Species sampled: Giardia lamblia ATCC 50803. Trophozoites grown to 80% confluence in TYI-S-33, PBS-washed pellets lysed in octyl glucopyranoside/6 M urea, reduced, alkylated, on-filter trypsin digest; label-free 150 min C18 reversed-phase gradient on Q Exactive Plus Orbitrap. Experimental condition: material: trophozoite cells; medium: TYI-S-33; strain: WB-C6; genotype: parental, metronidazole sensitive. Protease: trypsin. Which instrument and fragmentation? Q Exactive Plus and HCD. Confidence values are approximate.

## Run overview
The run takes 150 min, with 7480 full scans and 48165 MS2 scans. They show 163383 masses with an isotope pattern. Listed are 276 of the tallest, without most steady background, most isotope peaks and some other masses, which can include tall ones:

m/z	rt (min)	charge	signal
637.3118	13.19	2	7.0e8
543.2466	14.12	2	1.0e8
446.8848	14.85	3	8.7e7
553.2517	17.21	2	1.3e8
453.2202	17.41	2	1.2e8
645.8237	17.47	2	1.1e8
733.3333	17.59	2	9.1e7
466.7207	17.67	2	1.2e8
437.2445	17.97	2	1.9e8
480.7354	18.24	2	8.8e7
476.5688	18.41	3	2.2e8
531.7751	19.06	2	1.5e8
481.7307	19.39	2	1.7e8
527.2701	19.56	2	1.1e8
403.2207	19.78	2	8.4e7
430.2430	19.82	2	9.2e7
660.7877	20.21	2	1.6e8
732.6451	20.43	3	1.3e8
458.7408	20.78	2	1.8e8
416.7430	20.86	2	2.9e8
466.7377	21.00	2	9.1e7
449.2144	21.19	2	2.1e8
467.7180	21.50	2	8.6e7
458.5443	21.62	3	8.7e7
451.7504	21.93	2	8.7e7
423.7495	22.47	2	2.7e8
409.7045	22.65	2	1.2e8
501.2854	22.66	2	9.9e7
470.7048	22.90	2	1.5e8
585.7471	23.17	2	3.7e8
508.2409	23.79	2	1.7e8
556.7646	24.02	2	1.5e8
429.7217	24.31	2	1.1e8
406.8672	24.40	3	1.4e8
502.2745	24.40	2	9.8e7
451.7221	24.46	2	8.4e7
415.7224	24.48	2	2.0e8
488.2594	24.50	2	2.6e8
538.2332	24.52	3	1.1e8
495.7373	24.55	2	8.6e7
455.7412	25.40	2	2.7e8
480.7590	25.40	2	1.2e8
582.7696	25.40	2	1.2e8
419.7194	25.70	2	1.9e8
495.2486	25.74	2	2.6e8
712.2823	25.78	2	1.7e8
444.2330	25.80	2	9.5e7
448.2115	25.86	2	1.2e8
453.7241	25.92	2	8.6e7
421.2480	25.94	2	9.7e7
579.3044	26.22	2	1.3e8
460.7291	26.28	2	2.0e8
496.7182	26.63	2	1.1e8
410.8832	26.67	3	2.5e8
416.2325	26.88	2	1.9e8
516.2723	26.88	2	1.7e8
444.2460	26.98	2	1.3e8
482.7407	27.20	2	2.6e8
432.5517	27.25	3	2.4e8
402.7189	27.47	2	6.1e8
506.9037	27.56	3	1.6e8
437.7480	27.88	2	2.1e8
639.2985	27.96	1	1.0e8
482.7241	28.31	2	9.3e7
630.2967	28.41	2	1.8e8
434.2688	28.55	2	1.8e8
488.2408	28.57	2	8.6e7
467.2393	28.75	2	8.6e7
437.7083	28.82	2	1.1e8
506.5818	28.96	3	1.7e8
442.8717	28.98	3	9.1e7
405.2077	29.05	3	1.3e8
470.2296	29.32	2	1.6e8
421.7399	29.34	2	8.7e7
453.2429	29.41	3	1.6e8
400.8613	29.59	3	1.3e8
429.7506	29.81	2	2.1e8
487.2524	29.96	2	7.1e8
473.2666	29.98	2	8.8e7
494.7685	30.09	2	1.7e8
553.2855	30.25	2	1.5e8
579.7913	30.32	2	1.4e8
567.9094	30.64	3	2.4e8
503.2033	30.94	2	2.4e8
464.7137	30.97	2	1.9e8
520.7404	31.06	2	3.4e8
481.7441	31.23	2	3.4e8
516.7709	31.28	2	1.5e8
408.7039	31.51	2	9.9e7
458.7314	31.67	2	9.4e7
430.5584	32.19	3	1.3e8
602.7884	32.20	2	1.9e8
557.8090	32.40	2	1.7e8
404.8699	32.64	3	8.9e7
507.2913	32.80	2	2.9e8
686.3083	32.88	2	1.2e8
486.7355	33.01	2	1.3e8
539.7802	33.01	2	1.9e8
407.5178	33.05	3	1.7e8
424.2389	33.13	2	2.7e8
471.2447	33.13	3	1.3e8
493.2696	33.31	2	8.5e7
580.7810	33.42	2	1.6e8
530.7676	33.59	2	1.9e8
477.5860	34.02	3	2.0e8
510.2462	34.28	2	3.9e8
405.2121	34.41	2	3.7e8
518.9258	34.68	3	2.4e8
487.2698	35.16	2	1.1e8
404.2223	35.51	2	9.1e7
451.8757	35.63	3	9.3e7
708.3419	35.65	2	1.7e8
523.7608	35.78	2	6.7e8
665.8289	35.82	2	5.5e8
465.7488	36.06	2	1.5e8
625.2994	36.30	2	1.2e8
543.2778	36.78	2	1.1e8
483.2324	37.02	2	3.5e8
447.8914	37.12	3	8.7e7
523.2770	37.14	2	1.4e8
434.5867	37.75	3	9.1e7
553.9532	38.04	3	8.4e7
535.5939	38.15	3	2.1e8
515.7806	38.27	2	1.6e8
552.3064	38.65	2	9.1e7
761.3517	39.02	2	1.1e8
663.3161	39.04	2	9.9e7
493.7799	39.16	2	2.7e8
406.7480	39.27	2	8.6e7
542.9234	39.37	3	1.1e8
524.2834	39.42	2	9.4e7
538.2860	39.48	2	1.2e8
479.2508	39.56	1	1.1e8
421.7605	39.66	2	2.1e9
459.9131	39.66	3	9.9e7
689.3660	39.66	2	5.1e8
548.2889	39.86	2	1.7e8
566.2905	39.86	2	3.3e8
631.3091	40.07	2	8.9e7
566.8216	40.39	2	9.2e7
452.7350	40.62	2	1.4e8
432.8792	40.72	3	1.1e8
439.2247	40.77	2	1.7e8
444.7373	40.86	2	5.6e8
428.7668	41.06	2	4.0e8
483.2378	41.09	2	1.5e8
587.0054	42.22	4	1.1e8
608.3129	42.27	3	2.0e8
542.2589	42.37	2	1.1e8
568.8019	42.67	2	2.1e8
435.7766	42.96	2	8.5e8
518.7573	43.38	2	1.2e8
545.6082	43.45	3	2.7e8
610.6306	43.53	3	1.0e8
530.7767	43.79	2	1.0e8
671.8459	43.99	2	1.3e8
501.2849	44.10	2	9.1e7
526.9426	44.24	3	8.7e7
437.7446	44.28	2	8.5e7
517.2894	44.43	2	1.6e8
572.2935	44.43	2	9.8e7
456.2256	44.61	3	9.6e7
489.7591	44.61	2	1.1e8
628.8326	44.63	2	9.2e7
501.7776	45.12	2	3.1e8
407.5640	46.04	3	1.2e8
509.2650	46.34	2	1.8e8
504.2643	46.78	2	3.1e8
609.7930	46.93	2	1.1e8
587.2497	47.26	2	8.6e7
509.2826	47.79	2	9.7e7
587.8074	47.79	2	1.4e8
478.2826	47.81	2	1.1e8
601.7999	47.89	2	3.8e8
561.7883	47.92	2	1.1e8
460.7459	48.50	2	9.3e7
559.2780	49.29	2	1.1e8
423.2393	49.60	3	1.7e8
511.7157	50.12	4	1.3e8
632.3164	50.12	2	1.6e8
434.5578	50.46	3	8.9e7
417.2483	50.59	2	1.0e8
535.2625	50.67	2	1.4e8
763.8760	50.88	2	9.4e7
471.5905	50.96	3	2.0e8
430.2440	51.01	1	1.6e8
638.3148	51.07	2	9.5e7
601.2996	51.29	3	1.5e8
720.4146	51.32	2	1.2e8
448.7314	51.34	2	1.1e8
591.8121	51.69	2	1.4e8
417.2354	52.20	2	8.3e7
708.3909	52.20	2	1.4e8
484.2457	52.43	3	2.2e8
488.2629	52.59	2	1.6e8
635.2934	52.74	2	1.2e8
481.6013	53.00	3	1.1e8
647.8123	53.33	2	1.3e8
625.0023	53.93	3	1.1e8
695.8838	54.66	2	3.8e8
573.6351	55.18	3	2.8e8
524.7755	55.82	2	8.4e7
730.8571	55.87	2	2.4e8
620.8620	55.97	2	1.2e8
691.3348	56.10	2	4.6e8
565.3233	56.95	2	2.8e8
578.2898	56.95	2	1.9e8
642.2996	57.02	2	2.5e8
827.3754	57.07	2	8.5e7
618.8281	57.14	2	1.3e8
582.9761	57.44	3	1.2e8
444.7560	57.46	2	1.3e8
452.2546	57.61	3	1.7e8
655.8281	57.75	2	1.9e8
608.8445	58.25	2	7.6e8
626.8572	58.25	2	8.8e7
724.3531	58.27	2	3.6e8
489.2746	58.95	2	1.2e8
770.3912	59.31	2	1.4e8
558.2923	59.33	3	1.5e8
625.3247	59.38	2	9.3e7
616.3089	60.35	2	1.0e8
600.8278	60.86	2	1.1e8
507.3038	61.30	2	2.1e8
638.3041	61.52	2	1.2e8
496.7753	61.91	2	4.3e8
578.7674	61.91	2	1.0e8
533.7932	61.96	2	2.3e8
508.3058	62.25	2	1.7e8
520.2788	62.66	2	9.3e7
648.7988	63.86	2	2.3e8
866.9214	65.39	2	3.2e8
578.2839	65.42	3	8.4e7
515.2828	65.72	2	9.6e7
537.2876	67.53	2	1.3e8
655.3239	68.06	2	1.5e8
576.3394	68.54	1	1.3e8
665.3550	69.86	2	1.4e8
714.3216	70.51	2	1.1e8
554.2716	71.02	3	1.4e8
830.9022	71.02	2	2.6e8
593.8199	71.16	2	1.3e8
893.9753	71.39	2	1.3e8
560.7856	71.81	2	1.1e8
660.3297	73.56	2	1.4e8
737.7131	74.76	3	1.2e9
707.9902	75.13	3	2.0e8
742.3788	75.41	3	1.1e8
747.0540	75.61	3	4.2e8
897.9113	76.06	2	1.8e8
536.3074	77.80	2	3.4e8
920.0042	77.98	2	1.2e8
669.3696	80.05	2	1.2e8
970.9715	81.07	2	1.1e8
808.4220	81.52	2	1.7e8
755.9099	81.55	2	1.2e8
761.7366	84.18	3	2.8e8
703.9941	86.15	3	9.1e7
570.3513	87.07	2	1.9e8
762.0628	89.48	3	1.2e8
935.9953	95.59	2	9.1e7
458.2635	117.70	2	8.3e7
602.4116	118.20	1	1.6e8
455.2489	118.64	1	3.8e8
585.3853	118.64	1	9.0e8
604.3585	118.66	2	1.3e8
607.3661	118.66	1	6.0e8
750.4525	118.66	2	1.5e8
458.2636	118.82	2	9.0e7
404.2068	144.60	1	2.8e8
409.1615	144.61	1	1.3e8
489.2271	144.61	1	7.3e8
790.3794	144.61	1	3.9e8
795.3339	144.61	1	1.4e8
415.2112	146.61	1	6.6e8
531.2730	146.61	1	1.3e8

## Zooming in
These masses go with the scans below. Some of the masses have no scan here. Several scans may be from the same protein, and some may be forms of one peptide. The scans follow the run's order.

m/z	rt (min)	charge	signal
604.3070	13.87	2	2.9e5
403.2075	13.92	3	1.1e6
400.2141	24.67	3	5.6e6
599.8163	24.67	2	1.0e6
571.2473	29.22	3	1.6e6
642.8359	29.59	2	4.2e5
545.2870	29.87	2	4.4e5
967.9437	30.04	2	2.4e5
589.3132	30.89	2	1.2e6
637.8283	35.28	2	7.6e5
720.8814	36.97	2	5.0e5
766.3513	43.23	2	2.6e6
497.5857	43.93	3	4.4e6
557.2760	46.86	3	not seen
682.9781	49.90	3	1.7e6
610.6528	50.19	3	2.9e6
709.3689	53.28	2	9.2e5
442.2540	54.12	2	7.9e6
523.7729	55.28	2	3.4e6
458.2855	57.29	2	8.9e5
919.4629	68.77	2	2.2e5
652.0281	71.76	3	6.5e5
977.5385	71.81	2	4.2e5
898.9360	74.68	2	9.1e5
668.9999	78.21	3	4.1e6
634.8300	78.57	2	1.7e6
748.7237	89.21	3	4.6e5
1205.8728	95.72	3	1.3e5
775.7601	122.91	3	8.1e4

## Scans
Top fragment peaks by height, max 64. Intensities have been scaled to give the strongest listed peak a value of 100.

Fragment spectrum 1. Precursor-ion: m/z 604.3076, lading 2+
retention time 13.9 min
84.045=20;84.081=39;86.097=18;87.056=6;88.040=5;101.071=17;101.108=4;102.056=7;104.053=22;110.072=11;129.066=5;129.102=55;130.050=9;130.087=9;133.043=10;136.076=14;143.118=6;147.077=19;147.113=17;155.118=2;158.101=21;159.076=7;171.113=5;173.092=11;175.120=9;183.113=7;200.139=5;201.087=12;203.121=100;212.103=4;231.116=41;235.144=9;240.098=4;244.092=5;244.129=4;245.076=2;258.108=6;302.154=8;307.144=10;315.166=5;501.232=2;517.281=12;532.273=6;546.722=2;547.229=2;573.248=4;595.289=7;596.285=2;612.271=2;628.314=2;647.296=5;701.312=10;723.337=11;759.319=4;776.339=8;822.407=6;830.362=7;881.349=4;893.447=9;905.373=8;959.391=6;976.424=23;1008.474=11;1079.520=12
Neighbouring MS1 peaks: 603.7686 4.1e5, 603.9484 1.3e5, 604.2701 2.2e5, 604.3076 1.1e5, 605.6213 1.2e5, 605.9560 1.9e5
Interpretation: KADAVQEQYR
Conf.: probable
Close rivals: none close
Source protein: Maebl (GL50803_0017391, A8BLZ2)
Matched peaks: 175.120 y1, 595.289 y4, 723.337 y5, 822.407 y6, 893.447 y7, 1008.474 y8, 1079.520 y9, 200.139 b2, 315.166 b3, 183.113 b2-17, 101.108 a1, 84.045 Imm-E-18, 84.081 Imm-K-17, 88.040 Imm-D, 101.071 Imm-Q, 102.056 Imm-E, 136.076 Imm-Y

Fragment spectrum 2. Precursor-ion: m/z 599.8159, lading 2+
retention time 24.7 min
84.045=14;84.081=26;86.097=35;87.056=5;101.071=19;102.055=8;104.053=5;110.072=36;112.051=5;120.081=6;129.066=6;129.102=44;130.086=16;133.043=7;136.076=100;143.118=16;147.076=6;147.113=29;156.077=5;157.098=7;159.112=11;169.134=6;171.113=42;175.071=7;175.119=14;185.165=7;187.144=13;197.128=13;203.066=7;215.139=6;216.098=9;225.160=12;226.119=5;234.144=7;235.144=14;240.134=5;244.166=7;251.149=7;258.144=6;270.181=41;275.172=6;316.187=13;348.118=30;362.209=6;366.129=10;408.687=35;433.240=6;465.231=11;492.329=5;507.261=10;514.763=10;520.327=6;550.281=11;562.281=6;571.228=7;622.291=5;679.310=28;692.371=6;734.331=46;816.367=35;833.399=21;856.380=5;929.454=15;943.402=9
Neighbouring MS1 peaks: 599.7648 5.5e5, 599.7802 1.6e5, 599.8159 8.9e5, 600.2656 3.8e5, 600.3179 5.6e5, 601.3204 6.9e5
Interpretation: VAVIHGDMTQK
Conf.: secure
Close rivals: none close
Source protein: RNA helicase (GL50803_0015048, A8BQW1)
Matched peaks: 147.113 y1, 275.172 y2, 507.261 y4, 622.291 y5, 679.310 y6, 816.367 y7, 408.687 y7^2, 929.454 y8, 465.231 y8^2, 514.763 y9^2, 550.281 y10^2, 171.113 b2, 270.181 b3, 520.327 b5, 692.371 b7, 129.102 y1-18, 130.086 y1-17, 258.144 y2-17, 143.118 a2, 492.329 a5, 251.149 IH internal, 84.045 Imm-Q-17, 84.081 Imm-K-17, 86.097 Imm-L/I, 101.071 Imm-Q, 104.053 Imm-M, 110.072 Imm-H

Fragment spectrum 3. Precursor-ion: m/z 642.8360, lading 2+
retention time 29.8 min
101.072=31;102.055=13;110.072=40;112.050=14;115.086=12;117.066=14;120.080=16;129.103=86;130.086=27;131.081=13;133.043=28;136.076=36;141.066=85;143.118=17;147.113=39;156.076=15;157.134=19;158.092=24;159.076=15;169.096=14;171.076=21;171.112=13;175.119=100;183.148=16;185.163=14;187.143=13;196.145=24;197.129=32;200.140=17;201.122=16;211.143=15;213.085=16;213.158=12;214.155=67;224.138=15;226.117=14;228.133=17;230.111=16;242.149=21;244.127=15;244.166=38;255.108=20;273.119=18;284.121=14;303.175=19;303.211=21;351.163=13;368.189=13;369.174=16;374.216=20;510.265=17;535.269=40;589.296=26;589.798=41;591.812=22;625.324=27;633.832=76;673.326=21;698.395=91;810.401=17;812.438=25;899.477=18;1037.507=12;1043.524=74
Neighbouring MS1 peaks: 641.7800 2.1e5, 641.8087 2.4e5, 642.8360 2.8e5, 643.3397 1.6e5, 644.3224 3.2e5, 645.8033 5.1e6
Interpretation: QIGSSNPNLAQR
Conf.: secure
Close rivals: none close
Source protein: RNA helicase (GL50803_0015048, A8BQW1)
Matched peaks: 175.119 y1, 303.175 y2, 374.216 y3, 698.395 y6, 812.438 y7, 899.477 y8, 1043.524 y10, 242.149 b2, 158.092 y1-17, 224.138 b2-18, 368.189 b4-18, 369.174 b4-17, 101.072 a1, 214.155 a2, 633.832 precursor-18^2

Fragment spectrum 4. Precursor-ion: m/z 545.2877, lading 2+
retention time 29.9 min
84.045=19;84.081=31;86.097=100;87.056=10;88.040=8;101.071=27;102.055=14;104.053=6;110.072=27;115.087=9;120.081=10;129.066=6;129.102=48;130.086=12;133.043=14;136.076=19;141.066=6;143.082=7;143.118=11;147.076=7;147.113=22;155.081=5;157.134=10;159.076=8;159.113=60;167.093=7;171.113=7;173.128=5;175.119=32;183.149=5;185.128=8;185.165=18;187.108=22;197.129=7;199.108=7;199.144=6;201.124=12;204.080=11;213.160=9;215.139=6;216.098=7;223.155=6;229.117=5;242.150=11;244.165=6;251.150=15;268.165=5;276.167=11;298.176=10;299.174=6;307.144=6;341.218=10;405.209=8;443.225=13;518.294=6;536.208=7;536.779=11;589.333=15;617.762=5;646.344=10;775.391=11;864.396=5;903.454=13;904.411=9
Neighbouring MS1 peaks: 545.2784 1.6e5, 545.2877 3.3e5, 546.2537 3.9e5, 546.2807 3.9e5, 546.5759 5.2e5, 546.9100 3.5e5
Interpretation: no reliable match

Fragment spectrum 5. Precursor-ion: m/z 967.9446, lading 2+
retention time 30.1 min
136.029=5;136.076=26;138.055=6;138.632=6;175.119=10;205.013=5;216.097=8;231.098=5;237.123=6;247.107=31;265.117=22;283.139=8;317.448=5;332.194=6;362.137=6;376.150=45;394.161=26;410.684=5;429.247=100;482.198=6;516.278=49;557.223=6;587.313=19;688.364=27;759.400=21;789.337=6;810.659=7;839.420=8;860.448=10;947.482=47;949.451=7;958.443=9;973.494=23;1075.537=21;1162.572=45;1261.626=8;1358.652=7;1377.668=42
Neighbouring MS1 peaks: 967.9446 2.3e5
Interpretation: YTEYSQSQSTATASPGQK as its M+1 isotope
Conf.: secure
Close rivals: none close
Source protein: Ankyrin repeat protein 1 (GL50803_0024194, A8BQR2)
Matched peaks: 332.194 y3, 429.247 y4, 516.278 y5, 587.313 y6, 688.364 y7, 759.400 y8, 860.448 y9, 947.482 y10, 1075.537 y11, 1162.572 y12, 1377.668 y14, 265.117 b2, 394.161 b3, 557.223 b4, 247.107 b2-18, 376.150 b3-18, 237.123 a2, 958.443 precursor-18^2, 216.097 SQ internal, 231.098 TE internal, 283.139 PGQ internal, 136.076 Imm-Y

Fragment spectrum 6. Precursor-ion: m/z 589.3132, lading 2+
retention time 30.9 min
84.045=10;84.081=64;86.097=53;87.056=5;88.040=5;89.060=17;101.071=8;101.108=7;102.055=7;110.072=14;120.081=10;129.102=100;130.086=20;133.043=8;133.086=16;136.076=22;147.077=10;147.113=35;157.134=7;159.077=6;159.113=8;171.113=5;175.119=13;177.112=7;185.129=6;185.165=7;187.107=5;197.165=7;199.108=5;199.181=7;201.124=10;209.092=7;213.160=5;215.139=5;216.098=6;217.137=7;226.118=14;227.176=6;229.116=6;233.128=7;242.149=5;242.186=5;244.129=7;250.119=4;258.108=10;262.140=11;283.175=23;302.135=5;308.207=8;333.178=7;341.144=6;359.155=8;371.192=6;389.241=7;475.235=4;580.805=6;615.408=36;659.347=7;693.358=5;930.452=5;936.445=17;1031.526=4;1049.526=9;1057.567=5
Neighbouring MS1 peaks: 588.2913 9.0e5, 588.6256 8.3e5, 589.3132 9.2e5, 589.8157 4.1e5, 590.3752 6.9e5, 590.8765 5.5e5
Interpretation: KINEFNVADK
Conf.: secure
Close rivals: none close
Source protein: Maebl (GL50803_0017391, A8BLZ2)
Matched peaks: 147.113 y1, 262.140 y2, 333.178 y3, 693.358 y6, 936.445 y8, 1049.526 y9, 242.186 b2, 1031.526 b9, 129.102 y1-18, 130.086 y1-17, 244.129 y2-18, 101.108 a1, 580.805 precursor-17^2, 84.045 Imm-E-18, 84.081 Imm-K-17, 86.097 Imm-L/I, 87.056 Imm-N, 88.040 Imm-D, 102.055 Imm-E, 120.081 Imm-F

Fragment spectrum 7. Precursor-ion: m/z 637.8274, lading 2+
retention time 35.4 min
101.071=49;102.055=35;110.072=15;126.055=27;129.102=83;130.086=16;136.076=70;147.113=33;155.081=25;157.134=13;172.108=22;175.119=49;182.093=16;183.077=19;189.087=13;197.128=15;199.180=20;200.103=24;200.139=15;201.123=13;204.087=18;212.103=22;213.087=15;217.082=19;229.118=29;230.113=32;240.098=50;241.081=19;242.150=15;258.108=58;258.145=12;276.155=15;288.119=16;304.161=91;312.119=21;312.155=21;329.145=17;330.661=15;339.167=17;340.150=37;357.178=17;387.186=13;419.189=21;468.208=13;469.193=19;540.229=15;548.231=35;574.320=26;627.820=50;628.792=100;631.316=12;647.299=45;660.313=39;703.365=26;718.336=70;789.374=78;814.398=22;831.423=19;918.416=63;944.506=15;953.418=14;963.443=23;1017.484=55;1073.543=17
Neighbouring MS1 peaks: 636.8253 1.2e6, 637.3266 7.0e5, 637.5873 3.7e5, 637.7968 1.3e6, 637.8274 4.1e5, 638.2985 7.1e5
Interpretation: QAELQEGLQEK as its M+2 isotope
Conf.: probable
Close rivals: QAELQEGIQEK as its M+2 isotope [outside chance]
Leucine and isoleucine cannot be told apart here.
Source protein: Maebl (GL50803_0017391, A8BLZ2)
Matched peaks for the leading candidate: 147.113 y1, 276.155 y2, 574.320 y5, 703.365 y6, 831.423 y7, 944.506 y8, 1073.543 y9, 200.103 b2, 329.145 b3, 129.102 y1-18, 130.086 y1-17, 258.145 y2-18, 387.186 y3-17, 814.398 y7-17, 182.093 b2-18, 183.077 b2-17, 312.119 b3-17, 101.071 a1, 172.108 a2, 627.820 precursor-18^2, 102.055 Imm-E

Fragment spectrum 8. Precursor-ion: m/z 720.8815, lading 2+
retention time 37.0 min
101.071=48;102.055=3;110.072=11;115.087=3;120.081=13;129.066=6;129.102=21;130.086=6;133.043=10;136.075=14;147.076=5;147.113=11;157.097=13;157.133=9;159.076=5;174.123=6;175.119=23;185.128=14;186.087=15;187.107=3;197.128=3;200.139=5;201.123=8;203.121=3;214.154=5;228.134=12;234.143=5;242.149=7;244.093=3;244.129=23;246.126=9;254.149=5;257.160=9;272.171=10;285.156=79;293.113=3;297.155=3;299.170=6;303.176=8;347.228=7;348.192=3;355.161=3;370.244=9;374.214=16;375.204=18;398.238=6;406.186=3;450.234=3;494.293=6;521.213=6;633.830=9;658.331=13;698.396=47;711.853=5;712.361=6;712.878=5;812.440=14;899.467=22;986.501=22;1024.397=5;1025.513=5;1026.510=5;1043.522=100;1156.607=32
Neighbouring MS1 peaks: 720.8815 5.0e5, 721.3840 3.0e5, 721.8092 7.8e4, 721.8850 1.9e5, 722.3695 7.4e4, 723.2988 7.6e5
Against scan 3, the neutral mass is about 156.09 Da heavier. Shared peaks include that scan's y1, y2, y3, y6, y7, y8 and y10. Moved by the same mass: that scan's b2 to 398.238 (b4 here).
Interpretation: VGQIGSSNPNLAQR
Conf.: secure
Close rivals: none close
Source protein: RNA helicase (GL50803_0015048, A8BQW1)
Matched peaks: 175.119 y1, 303.176 y2, 374.214 y3, 698.396 y6, 812.440 y7, 899.467 y8, 450.234 y8^2, 986.501 y9, 1043.522 y10, 1156.607 y11, 157.097 b2, 285.156 b3, 398.238 b4, 1025.513 y10-18, 633.830 y12-18^2, 129.102 a2, 257.160 a3, 370.244 a4, 712.361 precursor-17^2, 157.133 LA-28 internal, 185.128 LA internal, 186.087 GQ internal, 200.139 NL-28 internal, 214.154 QI-28 internal, 228.134 NL internal, 242.149 QI internal, 299.170 GQI internal, 101.071 Imm-Q, 1026.510 y10-18+i

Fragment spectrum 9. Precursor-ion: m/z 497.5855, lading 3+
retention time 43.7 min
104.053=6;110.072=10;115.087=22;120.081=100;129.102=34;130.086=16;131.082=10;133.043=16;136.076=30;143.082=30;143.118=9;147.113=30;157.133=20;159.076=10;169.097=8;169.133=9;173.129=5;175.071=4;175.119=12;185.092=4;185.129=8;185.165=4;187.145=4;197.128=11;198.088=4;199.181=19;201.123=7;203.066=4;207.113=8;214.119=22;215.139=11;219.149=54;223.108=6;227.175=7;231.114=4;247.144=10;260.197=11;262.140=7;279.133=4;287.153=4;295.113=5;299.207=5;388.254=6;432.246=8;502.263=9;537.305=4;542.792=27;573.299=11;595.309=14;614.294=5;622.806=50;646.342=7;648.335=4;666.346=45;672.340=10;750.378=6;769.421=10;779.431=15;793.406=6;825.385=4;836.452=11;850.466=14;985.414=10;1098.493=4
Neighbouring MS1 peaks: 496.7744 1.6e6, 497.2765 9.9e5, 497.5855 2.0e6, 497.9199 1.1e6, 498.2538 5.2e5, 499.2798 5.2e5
Interpretation: FVC[Carbamidomethyl]PDRDNVGALK
Conf.: secure
Close rivals: none close
Source protein: RNA helicase (GL50803_0015048, A8BQW1)
Matched peaks: 147.113 y1, 260.197 y2, 388.254 y4, 542.792 y10^2, 622.806 y11^2, 672.340 y12^2, 247.144 b2, 129.102 y1-18, 130.086 y1-17, 614.294 y11-17^2, 219.149 a2, 120.081 Imm-F, 133.043 Imm-C(cam)

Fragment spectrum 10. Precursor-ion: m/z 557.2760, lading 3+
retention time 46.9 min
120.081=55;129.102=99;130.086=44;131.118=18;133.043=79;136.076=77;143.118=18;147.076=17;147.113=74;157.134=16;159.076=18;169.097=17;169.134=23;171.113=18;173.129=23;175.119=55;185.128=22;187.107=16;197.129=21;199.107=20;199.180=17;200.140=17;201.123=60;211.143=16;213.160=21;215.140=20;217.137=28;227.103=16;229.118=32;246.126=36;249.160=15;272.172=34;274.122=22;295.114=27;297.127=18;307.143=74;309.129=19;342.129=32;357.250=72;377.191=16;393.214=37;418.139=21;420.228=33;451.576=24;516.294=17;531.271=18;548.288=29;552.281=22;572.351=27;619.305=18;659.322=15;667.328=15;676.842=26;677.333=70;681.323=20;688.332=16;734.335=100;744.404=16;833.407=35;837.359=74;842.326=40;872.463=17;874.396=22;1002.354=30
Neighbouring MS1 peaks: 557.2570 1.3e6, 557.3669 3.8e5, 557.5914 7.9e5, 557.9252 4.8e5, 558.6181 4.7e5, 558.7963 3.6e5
Interpretation: KAVEEMADLEYNQK as its M+2 isotope
Conf.: favoured
Close rivals: none close
Source protein: Maebl (GL50803_0017391, A8BLZ2), if the peptide is right
Matched peaks: 147.113 y1, 552.281 y4, 681.323 y5, 200.140 b2, 688.332 b6, 874.396 b8, 129.102 y1-18, 130.086 y1-17, 136.076 Imm-Y

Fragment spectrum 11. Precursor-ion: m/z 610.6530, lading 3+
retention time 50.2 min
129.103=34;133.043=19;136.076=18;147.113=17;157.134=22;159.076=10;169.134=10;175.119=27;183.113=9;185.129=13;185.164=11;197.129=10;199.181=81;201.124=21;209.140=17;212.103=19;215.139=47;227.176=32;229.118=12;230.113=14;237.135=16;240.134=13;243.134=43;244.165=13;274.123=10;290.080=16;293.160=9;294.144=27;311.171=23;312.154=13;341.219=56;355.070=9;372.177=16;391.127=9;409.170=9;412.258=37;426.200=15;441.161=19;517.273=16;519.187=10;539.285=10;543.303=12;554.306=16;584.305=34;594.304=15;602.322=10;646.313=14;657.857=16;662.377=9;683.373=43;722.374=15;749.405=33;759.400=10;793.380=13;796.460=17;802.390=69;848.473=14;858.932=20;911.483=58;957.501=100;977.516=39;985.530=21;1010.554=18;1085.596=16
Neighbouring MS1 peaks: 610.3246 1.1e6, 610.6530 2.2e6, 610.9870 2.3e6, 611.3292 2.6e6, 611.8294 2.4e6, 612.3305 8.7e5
Interpretation: ILC[Carbamidomethyl]ETQKPTLENIDR
Conf.: probable
Close rivals: ILC[Carbamidomethyl]ETQKPTLENLDR [outside chance]
Leucine and isoleucine cannot be told apart here.
Source protein: Ankyrin repeat protein 1 (GL50803_0024194, A8BQR2)
Matched peaks for the leading candidate: 175.119 y1, 517.273 y4, 646.313 y5, 759.400 y6, 957.501 y8, 1085.596 y9, 543.303 y9^2, 657.857 y11^2, 722.374 y12^2, 802.390 y13^2, 858.932 y14^2, 227.176 b2, 793.380 y13-18^2, 584.305 b10-17^2, 199.181 a2, 391.127 C[Carbamidomethyl]ET internal, 519.187 C[Carbamidomethyl]ETQ internal, 133.043 Imm-C(cam)
Looks chimeric with: NPVDIVGDAPPK/2 at m/z 611.33, with 147.113 y1, 212.103 b2, 244.165 y2, 311.171 b3, 341.219 y3, 412.258 y4, 426.200 b4, 539.285 b5, 683.373 y7, 796.460 y8, 911.483 y9, 1010.554 y10

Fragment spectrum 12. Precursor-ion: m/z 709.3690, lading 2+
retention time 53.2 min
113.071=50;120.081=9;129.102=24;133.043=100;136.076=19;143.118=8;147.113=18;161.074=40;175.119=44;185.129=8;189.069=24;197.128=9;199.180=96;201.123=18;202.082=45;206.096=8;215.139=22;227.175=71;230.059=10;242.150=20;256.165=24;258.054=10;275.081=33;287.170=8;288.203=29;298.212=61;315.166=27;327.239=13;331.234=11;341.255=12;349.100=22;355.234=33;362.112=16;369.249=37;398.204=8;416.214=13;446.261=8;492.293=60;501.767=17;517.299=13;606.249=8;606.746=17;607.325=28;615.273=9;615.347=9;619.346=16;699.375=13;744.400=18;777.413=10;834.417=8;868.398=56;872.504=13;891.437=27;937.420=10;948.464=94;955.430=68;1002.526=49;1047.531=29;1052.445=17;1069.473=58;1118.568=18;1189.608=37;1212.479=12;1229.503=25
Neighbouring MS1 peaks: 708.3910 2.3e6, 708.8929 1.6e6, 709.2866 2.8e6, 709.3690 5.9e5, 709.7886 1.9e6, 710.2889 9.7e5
Interpretation: SNLTPQSAPFVEK
Conf.: probable
Close rivals: none close
Source protein: Sec31 (GL50803_002562, A8BR71)
Matched peaks: 147.113 y1, 619.346 y5, 777.413 y7, 1002.526 y9, 501.767 y9^2, 202.082 b2, 315.166 b3, 416.214 b4, 129.102 y1-18, 398.204 b4-18, 287.170 a3, 120.081 Imm-F

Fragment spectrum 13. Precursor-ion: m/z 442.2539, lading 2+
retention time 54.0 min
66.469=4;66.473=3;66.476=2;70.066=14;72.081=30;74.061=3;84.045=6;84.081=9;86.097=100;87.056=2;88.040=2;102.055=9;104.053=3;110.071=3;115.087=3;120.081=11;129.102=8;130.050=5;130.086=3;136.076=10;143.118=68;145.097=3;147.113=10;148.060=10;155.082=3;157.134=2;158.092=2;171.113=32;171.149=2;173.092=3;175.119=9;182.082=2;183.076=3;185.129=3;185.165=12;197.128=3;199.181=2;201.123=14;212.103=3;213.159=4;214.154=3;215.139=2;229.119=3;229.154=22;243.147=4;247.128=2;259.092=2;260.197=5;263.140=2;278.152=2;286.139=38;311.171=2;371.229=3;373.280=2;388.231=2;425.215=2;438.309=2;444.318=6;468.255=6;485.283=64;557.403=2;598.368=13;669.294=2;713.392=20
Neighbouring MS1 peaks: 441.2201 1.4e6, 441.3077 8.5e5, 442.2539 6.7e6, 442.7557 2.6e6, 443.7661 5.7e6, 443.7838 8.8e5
Interpretation: GLDIPNVR
Conf.: secure
Close rivals: none close
Source protein: RNA helicase (GL50803_0015048, A8BQW1)
Matched peaks: 175.119 y1, 388.231 y3, 485.283 y4, 243.147 y4^2, 598.368 y5, 713.392 y6, 171.113 b2, 286.139 b3, 158.092 y1-17, 468.255 y4-17, 143.118 a2, 201.123 LD-28 internal, 212.103 PN internal, 229.119 LD internal, 311.171 PNV internal, 70.066 Imm-P, 72.081 Imm-V, 86.097 Imm-L/I, 87.056 Imm-N, 88.040 Imm-D

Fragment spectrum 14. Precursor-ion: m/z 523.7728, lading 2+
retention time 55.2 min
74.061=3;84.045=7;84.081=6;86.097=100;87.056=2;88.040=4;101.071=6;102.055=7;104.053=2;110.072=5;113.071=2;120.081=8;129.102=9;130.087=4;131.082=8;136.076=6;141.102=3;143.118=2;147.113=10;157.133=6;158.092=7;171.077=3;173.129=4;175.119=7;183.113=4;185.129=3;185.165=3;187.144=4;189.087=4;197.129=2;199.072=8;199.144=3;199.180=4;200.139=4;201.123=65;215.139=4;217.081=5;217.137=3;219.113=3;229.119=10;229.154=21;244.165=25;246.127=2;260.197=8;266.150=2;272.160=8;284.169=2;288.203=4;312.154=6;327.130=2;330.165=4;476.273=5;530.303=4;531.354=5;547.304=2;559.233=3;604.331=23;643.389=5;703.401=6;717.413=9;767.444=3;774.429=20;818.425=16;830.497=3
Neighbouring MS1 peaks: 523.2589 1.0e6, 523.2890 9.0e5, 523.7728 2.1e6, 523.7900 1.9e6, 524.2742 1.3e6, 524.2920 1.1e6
Interpretation: DLDGDTGLIK
Conf.: outside chance
Close rivals: DIDGDTGLIK [outside chance]
Leucine and isoleucine cannot be told apart here.
Source protein: Ankyrin repeat protein 1 (GL50803_0024194, A8BQR2), if the peptide is right
Matched peaks for the leading candidate: 147.113 y1, 260.197 y2, 531.354 y5, 703.401 y7, 818.425 y8, 229.119 b2, 129.102 y1-18, 130.087 y1-17, 88.040 a1, 201.123 a2, 272.160 TGL internal, 74.061 Imm-T, 84.081 Imm-K-17, 86.097 Imm-L/I
Looks chimeric with: ESLLGASELK/2 at m/z 523.79, with 217.081 b2, 330.165 b3, 476.273 y4, 604.331 y6, 717.413 y7, 830.497 y8

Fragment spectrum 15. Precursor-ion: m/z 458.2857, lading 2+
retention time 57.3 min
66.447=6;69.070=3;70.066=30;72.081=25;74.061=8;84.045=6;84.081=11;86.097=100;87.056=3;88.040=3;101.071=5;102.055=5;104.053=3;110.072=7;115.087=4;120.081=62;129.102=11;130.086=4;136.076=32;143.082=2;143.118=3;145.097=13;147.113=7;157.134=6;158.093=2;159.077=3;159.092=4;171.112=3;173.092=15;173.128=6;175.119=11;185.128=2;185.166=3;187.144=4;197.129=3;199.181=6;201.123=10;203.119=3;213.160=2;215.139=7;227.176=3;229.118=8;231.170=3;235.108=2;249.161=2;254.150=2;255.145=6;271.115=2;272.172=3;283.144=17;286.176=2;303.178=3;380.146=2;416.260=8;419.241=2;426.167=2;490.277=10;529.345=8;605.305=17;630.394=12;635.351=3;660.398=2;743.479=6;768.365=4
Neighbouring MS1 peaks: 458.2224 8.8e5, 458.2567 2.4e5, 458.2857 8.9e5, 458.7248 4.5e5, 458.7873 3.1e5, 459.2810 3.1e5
Interpretation: TALTILAGR
Conf.: probable
Close rivals: none close
Source protein: Sec31 (GL50803_002562, A8BR71)
Matched peaks: 175.119 y1, 303.178 y3, 416.260 y4, 529.345 y5, 630.394 y6, 743.479 y7, 173.092 b2, 286.176 b3, 158.093 y1-17, 74.061 a1, 145.097 a2, 86.097 Imm-L/I

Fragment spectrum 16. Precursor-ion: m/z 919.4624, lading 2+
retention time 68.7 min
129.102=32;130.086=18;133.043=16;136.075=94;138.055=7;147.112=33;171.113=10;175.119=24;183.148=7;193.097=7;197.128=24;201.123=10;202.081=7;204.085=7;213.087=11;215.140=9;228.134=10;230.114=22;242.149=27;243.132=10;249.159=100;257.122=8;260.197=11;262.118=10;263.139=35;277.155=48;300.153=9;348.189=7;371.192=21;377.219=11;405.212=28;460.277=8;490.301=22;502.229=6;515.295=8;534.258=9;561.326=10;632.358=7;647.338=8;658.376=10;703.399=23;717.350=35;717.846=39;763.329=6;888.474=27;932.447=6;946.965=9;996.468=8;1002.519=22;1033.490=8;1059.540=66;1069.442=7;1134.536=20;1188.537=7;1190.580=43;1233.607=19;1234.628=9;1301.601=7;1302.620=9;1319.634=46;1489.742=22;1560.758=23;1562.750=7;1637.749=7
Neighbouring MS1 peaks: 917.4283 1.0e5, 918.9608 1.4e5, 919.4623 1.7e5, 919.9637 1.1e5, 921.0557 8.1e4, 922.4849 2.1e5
Interpretation: YIAGLEMGNGQAATEAIK as its M+1 isotope
Conf.: secure
Close rivals: none close
Source protein: Sec31 (GL50803_002562, A8BR71)
Matched peaks: 147.112 y1, 260.197 y2, 460.277 y4, 561.326 y5, 632.358 y6, 703.399 y7, 888.474 y9, 1002.519 y10, 1059.540 y11, 1190.580 y12, 1319.634 y13, 1489.742 y15, 1560.758 y16, 277.155 b2, 348.189 b3, 405.212 b4, 647.338 b6, 1134.536 b11, 129.102 y1-18, 130.086 y1-17, 1301.601 y13-18, 1302.620 y13-17, 1188.537 b12-17, 249.159 a2, 377.219 a4, 171.113 GL internal, 215.140 LE-28 internal, 242.149 IAG internal, 243.132 LE internal, 257.122 GQA internal, 300.153 GLE internal, 371.192 AGLE internal, 136.075 Imm-Y

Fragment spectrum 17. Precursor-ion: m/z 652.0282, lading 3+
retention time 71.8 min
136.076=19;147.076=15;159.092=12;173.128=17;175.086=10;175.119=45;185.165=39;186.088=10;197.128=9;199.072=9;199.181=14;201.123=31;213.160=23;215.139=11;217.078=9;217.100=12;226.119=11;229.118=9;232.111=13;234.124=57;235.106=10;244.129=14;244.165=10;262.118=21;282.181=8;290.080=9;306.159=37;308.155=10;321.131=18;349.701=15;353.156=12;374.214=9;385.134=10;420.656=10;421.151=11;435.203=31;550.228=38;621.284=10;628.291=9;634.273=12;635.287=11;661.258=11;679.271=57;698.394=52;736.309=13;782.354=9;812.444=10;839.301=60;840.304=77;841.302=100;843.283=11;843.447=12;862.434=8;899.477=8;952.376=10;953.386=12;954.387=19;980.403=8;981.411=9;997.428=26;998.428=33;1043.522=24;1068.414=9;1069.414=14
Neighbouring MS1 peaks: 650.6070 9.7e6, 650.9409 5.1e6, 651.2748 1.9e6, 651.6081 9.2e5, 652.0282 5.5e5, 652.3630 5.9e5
Relative to scan 8, the neutral mass is about 513.31 Da heavier. Shared peaks include that scan's y1, y3, y6, y7, y8 and y10.
Interpretation: LVSITVGQIGSSNPNLAQR
Conf.: probable
Close rivals: none close
Source protein: RNA helicase (GL50803_0015048, A8BQW1)
Matched peaks: 175.119 y1, 374.214 y3, 698.394 y6, 349.701 y6^2, 812.444 y7, 899.477 y8, 1043.522 y10, 213.160 b2, 282.181 b3-18, 185.165 a2

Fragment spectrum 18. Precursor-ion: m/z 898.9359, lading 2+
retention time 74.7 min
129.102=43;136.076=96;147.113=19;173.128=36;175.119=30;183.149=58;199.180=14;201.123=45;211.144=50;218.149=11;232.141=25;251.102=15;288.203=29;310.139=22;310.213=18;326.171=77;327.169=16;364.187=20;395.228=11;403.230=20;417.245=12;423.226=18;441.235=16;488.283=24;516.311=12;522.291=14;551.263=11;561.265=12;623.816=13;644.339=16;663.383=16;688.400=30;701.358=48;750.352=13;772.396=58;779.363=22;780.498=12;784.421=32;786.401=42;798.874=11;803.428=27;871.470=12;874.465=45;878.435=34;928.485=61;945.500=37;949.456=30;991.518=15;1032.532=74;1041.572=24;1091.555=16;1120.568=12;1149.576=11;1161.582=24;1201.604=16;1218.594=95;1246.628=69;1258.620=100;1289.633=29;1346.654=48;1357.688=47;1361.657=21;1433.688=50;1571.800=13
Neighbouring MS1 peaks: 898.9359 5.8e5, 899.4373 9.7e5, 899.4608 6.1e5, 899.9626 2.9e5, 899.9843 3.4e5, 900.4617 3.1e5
Interpretation: SLYSGAGESAADTVAELR
Conf.: secure
Close rivals: none close
Source protein: Ankyrin repeat protein 1 (GL50803_0024194, A8BQR2)
Matched peaks: 175.119 y1, 288.203 y2, 417.245 y3, 488.283 y4, 688.400 y6, 803.428 y7, 874.465 y8, 945.500 y9, 1032.532 y10, 1161.582 y11, 1218.594 y12, 1289.633 y13, 1346.654 y14, 1433.688 y15, 798.874 y16^2, 201.123 b2, 364.187 b3, 786.401 y7-17, 561.265 b6-18, 173.128 a2, 251.102 YS internal, 136.076 Imm-Y

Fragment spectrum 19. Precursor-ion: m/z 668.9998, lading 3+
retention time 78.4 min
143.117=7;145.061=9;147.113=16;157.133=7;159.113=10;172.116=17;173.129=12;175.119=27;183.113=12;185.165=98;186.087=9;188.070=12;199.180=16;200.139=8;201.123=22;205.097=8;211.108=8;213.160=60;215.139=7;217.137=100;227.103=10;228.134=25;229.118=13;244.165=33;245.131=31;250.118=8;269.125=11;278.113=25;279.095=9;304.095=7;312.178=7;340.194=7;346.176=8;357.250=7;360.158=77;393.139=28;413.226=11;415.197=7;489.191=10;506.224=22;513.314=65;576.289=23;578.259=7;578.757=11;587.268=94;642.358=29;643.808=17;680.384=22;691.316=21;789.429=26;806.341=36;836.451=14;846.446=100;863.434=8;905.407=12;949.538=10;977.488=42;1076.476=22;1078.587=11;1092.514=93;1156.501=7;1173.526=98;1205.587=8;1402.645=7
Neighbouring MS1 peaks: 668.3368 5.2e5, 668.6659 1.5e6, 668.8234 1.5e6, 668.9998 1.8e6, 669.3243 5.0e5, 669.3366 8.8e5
Interpretation: LVLNYDLPGNVDDYTHR as its M+1 isotope
Conf.: secure
Close rivals: none close
Source protein: RNA helicase (GL50803_0015048, A8BQW1)
Matched peaks: 175.119 y1, 312.178 y2, 413.226 y3, 576.289 y4, 691.316 y5, 806.341 y6, 905.407 y7, 1076.476 y9, 1173.526 y10, 587.268 y10^2, 643.808 y11^2, 213.160 b2, 1156.501 y10-17, 578.259 y10-18^2, 578.757 y10-17^2, 185.165 a2, 269.125 PGN internal, 393.139 NYD internal, 506.224 LNYD internal

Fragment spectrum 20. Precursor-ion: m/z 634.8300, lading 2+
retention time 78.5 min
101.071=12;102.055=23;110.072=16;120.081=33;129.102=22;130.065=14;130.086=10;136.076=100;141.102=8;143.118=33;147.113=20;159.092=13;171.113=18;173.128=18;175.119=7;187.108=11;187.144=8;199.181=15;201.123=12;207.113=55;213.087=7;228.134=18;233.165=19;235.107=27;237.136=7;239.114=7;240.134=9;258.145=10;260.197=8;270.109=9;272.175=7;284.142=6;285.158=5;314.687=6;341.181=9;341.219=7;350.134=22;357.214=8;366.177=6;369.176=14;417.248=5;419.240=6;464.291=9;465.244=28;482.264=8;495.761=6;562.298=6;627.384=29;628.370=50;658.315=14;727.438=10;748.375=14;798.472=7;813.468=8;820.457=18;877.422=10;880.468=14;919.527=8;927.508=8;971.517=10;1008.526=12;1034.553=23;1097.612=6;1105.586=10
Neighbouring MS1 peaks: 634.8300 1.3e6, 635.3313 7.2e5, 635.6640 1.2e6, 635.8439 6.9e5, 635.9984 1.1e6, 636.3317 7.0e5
Interpretation: YADVDQLGFLK
Conf.: secure
Close rivals: none close
Source protein: Sec31 (GL50803_002562, A8BR71)
Matched peaks: 147.113 y1, 260.197 y2, 464.291 y4, 820.457 y7, 919.527 y8, 1034.553 y9, 1105.586 y10, 235.107 b2, 350.134 b3, 129.102 y1-18, 130.086 y1-17, 207.113 a2, 101.071 Imm-Q, 120.081 Imm-F, 136.076 Imm-Y
Looks chimeric with: AVGLNWPIGNVK/2 at m/z 634.36, with 171.113 b2, 228.134 b3, 341.219 b4, 417.248 y4, 627.384 y6, 927.508 y8, 1097.612 y10

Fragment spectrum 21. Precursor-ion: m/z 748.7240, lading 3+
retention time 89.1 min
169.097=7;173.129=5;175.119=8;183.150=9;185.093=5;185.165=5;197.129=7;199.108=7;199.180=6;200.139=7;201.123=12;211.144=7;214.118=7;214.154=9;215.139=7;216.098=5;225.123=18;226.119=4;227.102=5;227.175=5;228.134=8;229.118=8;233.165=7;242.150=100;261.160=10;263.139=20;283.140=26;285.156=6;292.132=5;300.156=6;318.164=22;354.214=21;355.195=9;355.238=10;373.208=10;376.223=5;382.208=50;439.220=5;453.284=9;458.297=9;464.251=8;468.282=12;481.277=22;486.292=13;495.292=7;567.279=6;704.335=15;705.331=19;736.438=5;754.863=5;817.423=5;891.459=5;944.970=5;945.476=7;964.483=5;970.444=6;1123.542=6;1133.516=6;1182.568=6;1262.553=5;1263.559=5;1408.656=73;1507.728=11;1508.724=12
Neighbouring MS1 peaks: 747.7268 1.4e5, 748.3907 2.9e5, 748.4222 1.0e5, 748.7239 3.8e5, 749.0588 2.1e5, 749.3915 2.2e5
Interpretation: LQLPANVVPESMFIHQYEK as its M+1 isotope
Conf.: secure
Close rivals: none close
Source protein: Sec31 (GL50803_002562, A8BR71)
Matched peaks: 439.220 y3, 567.279 y4, 704.335 y5, 817.423 y6, 964.483 y7, 1182.568 y9, 1408.656 y11, 1507.728 y12, 944.970 y16^2, 242.150 b2, 355.238 b3, 736.438 b7, 225.123 b2-17, 214.154 a2, 283.140 PAN internal, 285.156 ANV internal, 382.208 PANV internal, 481.277 PANVV internal, 705.331 PESMFI internal, 945.476 y16^2+i, 1508.724 y12+i

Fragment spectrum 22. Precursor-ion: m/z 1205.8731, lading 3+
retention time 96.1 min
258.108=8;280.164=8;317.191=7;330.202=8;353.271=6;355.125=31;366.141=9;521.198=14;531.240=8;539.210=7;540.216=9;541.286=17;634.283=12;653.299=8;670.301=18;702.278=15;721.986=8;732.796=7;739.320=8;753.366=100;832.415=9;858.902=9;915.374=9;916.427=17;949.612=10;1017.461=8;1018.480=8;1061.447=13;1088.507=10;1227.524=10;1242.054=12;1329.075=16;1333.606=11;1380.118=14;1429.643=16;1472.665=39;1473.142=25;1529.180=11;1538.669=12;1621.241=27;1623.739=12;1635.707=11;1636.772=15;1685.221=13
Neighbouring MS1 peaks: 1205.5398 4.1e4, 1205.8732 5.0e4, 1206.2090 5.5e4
Interpretation: EQDPSLSTVSSTAGISEEFN[Deamidated]EAMNATYPDSHAAR as its M+2 isotope
Conf.: favoured
Close rivals: EQDPSLSTVSSTAGISEEFNEAMN[Deamidated]ATYPDSHAAR as its M+2 isotope [outside chance]
Source protein: RNA helicase (GL50803_0015048, A8BQW1)
Matched peaks for the leading candidate: 317.191 y3, 541.286 y5, 753.366 y7, 916.427 y8, 1017.461 y9, 1088.507 y10, 1333.606 y12, 1242.054 y23^2, 1329.075 y25^2, 1472.665 y28^2, 1529.180 y29^2, 1621.241 y31^2, 258.108 b2, 670.301 b6, 355.125 b3-18, 539.210 b5-18, 739.320 b7-18, 540.216 b5-18+i

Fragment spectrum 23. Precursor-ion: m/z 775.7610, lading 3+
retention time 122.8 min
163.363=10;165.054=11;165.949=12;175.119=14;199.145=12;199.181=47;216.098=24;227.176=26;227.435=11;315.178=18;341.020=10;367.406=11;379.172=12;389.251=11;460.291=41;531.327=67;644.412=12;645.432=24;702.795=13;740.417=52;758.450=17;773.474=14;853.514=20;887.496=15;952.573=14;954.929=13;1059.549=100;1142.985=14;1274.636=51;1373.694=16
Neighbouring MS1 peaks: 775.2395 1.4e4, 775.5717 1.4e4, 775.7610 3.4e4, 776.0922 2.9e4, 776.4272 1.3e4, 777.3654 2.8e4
Interpretation: ILEGLVDIVVSQGDENLAATLR
Conf.: secure
Close rivals: none close
Source protein: Sec31 (GL50803_002562, A8BR71)
Matched peaks: 175.119 y1, 389.251 y3, 460.291 y4, 531.327 y5, 644.412 y6, 758.450 y7, 887.496 y8, 1059.549 y10, 1274.636 y12, 1373.694 y13, 227.176 b2, 740.417 b7, 853.514 b8, 952.573 b9, 199.181 a2, 199.145 VV internal, 216.098 SQ internal

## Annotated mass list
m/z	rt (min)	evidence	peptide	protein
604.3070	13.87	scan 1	KADAVQEQYR	Maebl (A8BLZ2)
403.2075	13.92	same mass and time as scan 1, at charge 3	KADAVQEQYR	Maebl (A8BLZ2)
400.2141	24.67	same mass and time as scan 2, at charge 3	VAVIHGDMTQK	RNA helicase (A8BQW1)
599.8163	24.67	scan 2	VAVIHGDMTQK	RNA helicase (A8BQW1)
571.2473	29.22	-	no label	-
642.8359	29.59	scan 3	QIGSSNPNLAQR	RNA helicase (A8BQW1)
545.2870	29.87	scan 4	no label	-
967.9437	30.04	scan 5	YTEYSQSQSTATASPGQK as its M+1 isotope	Ankyrin repeat protein 1 (A8BQR2)
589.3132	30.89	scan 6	KINEFNVADK	Maebl (A8BLZ2)
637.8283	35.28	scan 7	QAELQEGLQEK as its M+2 isotope	Maebl (A8BLZ2)
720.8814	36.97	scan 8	VGQIGSSNPNLAQR	RNA helicase (A8BQW1)
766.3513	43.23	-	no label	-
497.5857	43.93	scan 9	FVC[Carbamidomethyl]PDRDNVGALK	RNA helicase (A8BQW1)
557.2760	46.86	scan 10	KAVEEMADLEYNQK as its M+2 isotope (uncertain)	Maebl (A8BLZ2), if the peptide is right
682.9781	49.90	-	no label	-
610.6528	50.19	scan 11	ILC[Carbamidomethyl]ETQKPTLENIDR	Ankyrin repeat protein 1 (A8BQR2)
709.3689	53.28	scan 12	SNLTPQSAPFVEK	Sec31 (A8BR71)
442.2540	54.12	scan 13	GLDIPNVR	RNA helicase (A8BQW1)
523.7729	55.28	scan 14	DLDGDTGLIK (only a guess)	Ankyrin repeat protein 1 (A8BQR2), if the peptide is right
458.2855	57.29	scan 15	TALTILAGR	Sec31 (A8BR71)
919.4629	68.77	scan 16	YIAGLEMGNGQAATEAIK as its M+1 isotope	Sec31 (A8BR71)
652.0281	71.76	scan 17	LVSITVGQIGSSNPNLAQR	RNA helicase (A8BQW1)
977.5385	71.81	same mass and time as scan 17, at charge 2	LVSITVGQIGSSNPNLAQR	RNA helicase (A8BQW1)
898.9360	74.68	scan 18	SLYSGAGESAADTVAELR	Ankyrin repeat protein 1 (A8BQR2)
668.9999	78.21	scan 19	LVLNYDLPGNVDDYTHR as its M+1 isotope	RNA helicase (A8BQW1)
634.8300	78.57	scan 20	YADVDQLGFLK	Sec31 (A8BR71)
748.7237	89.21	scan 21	LQLPANVVPESMFIHQYEK as its M+1 isotope	Sec31 (A8BR71)
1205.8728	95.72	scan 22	EQDPSLSTVSSTAGISEEFN[Deamidated]EAMNATYPDSHAAR as its M+2 isotope (uncertain)	RNA helicase (A8BQW1)
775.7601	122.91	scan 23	ILEGLVDIVVSQGDENLAATLR	Sec31 (A8BR71)

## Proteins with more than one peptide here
- Scans 1, 6 and 7: 3 peptides of Maebl (GL50803_0017391, A8BLZ2). These scans cover residues 115-124, 162-172 and 367-376 of its 495 residues. Scan 10 may belong here too.
- Scans 2, 3, 8, 9, 13, 17, 19 and 22: 8 peptides of RNA helicase (GL50803_0015048, A8BQW1). These scans cover residues 369-387, 425-458, 496-506, 532-556 and 572-584 of its 656 residues.
- Scans 5, 11 and 18: 3 peptides of Ankyrin repeat protein 1 (GL50803_0024194, A8BQR2). These scans cover residues 150-164, 240-257 and 368-385 of its 786 residues. Scan 14 may belong here too.
- Scans 12, 15, 16, 20, 21 and 23: 6 peptides of Sec31 (GL50803_002562, A8BR71). These scans cover residues 237-255, 623-631, 670-691, 699-711, 938-948 and 977-994 of its 1024 residues.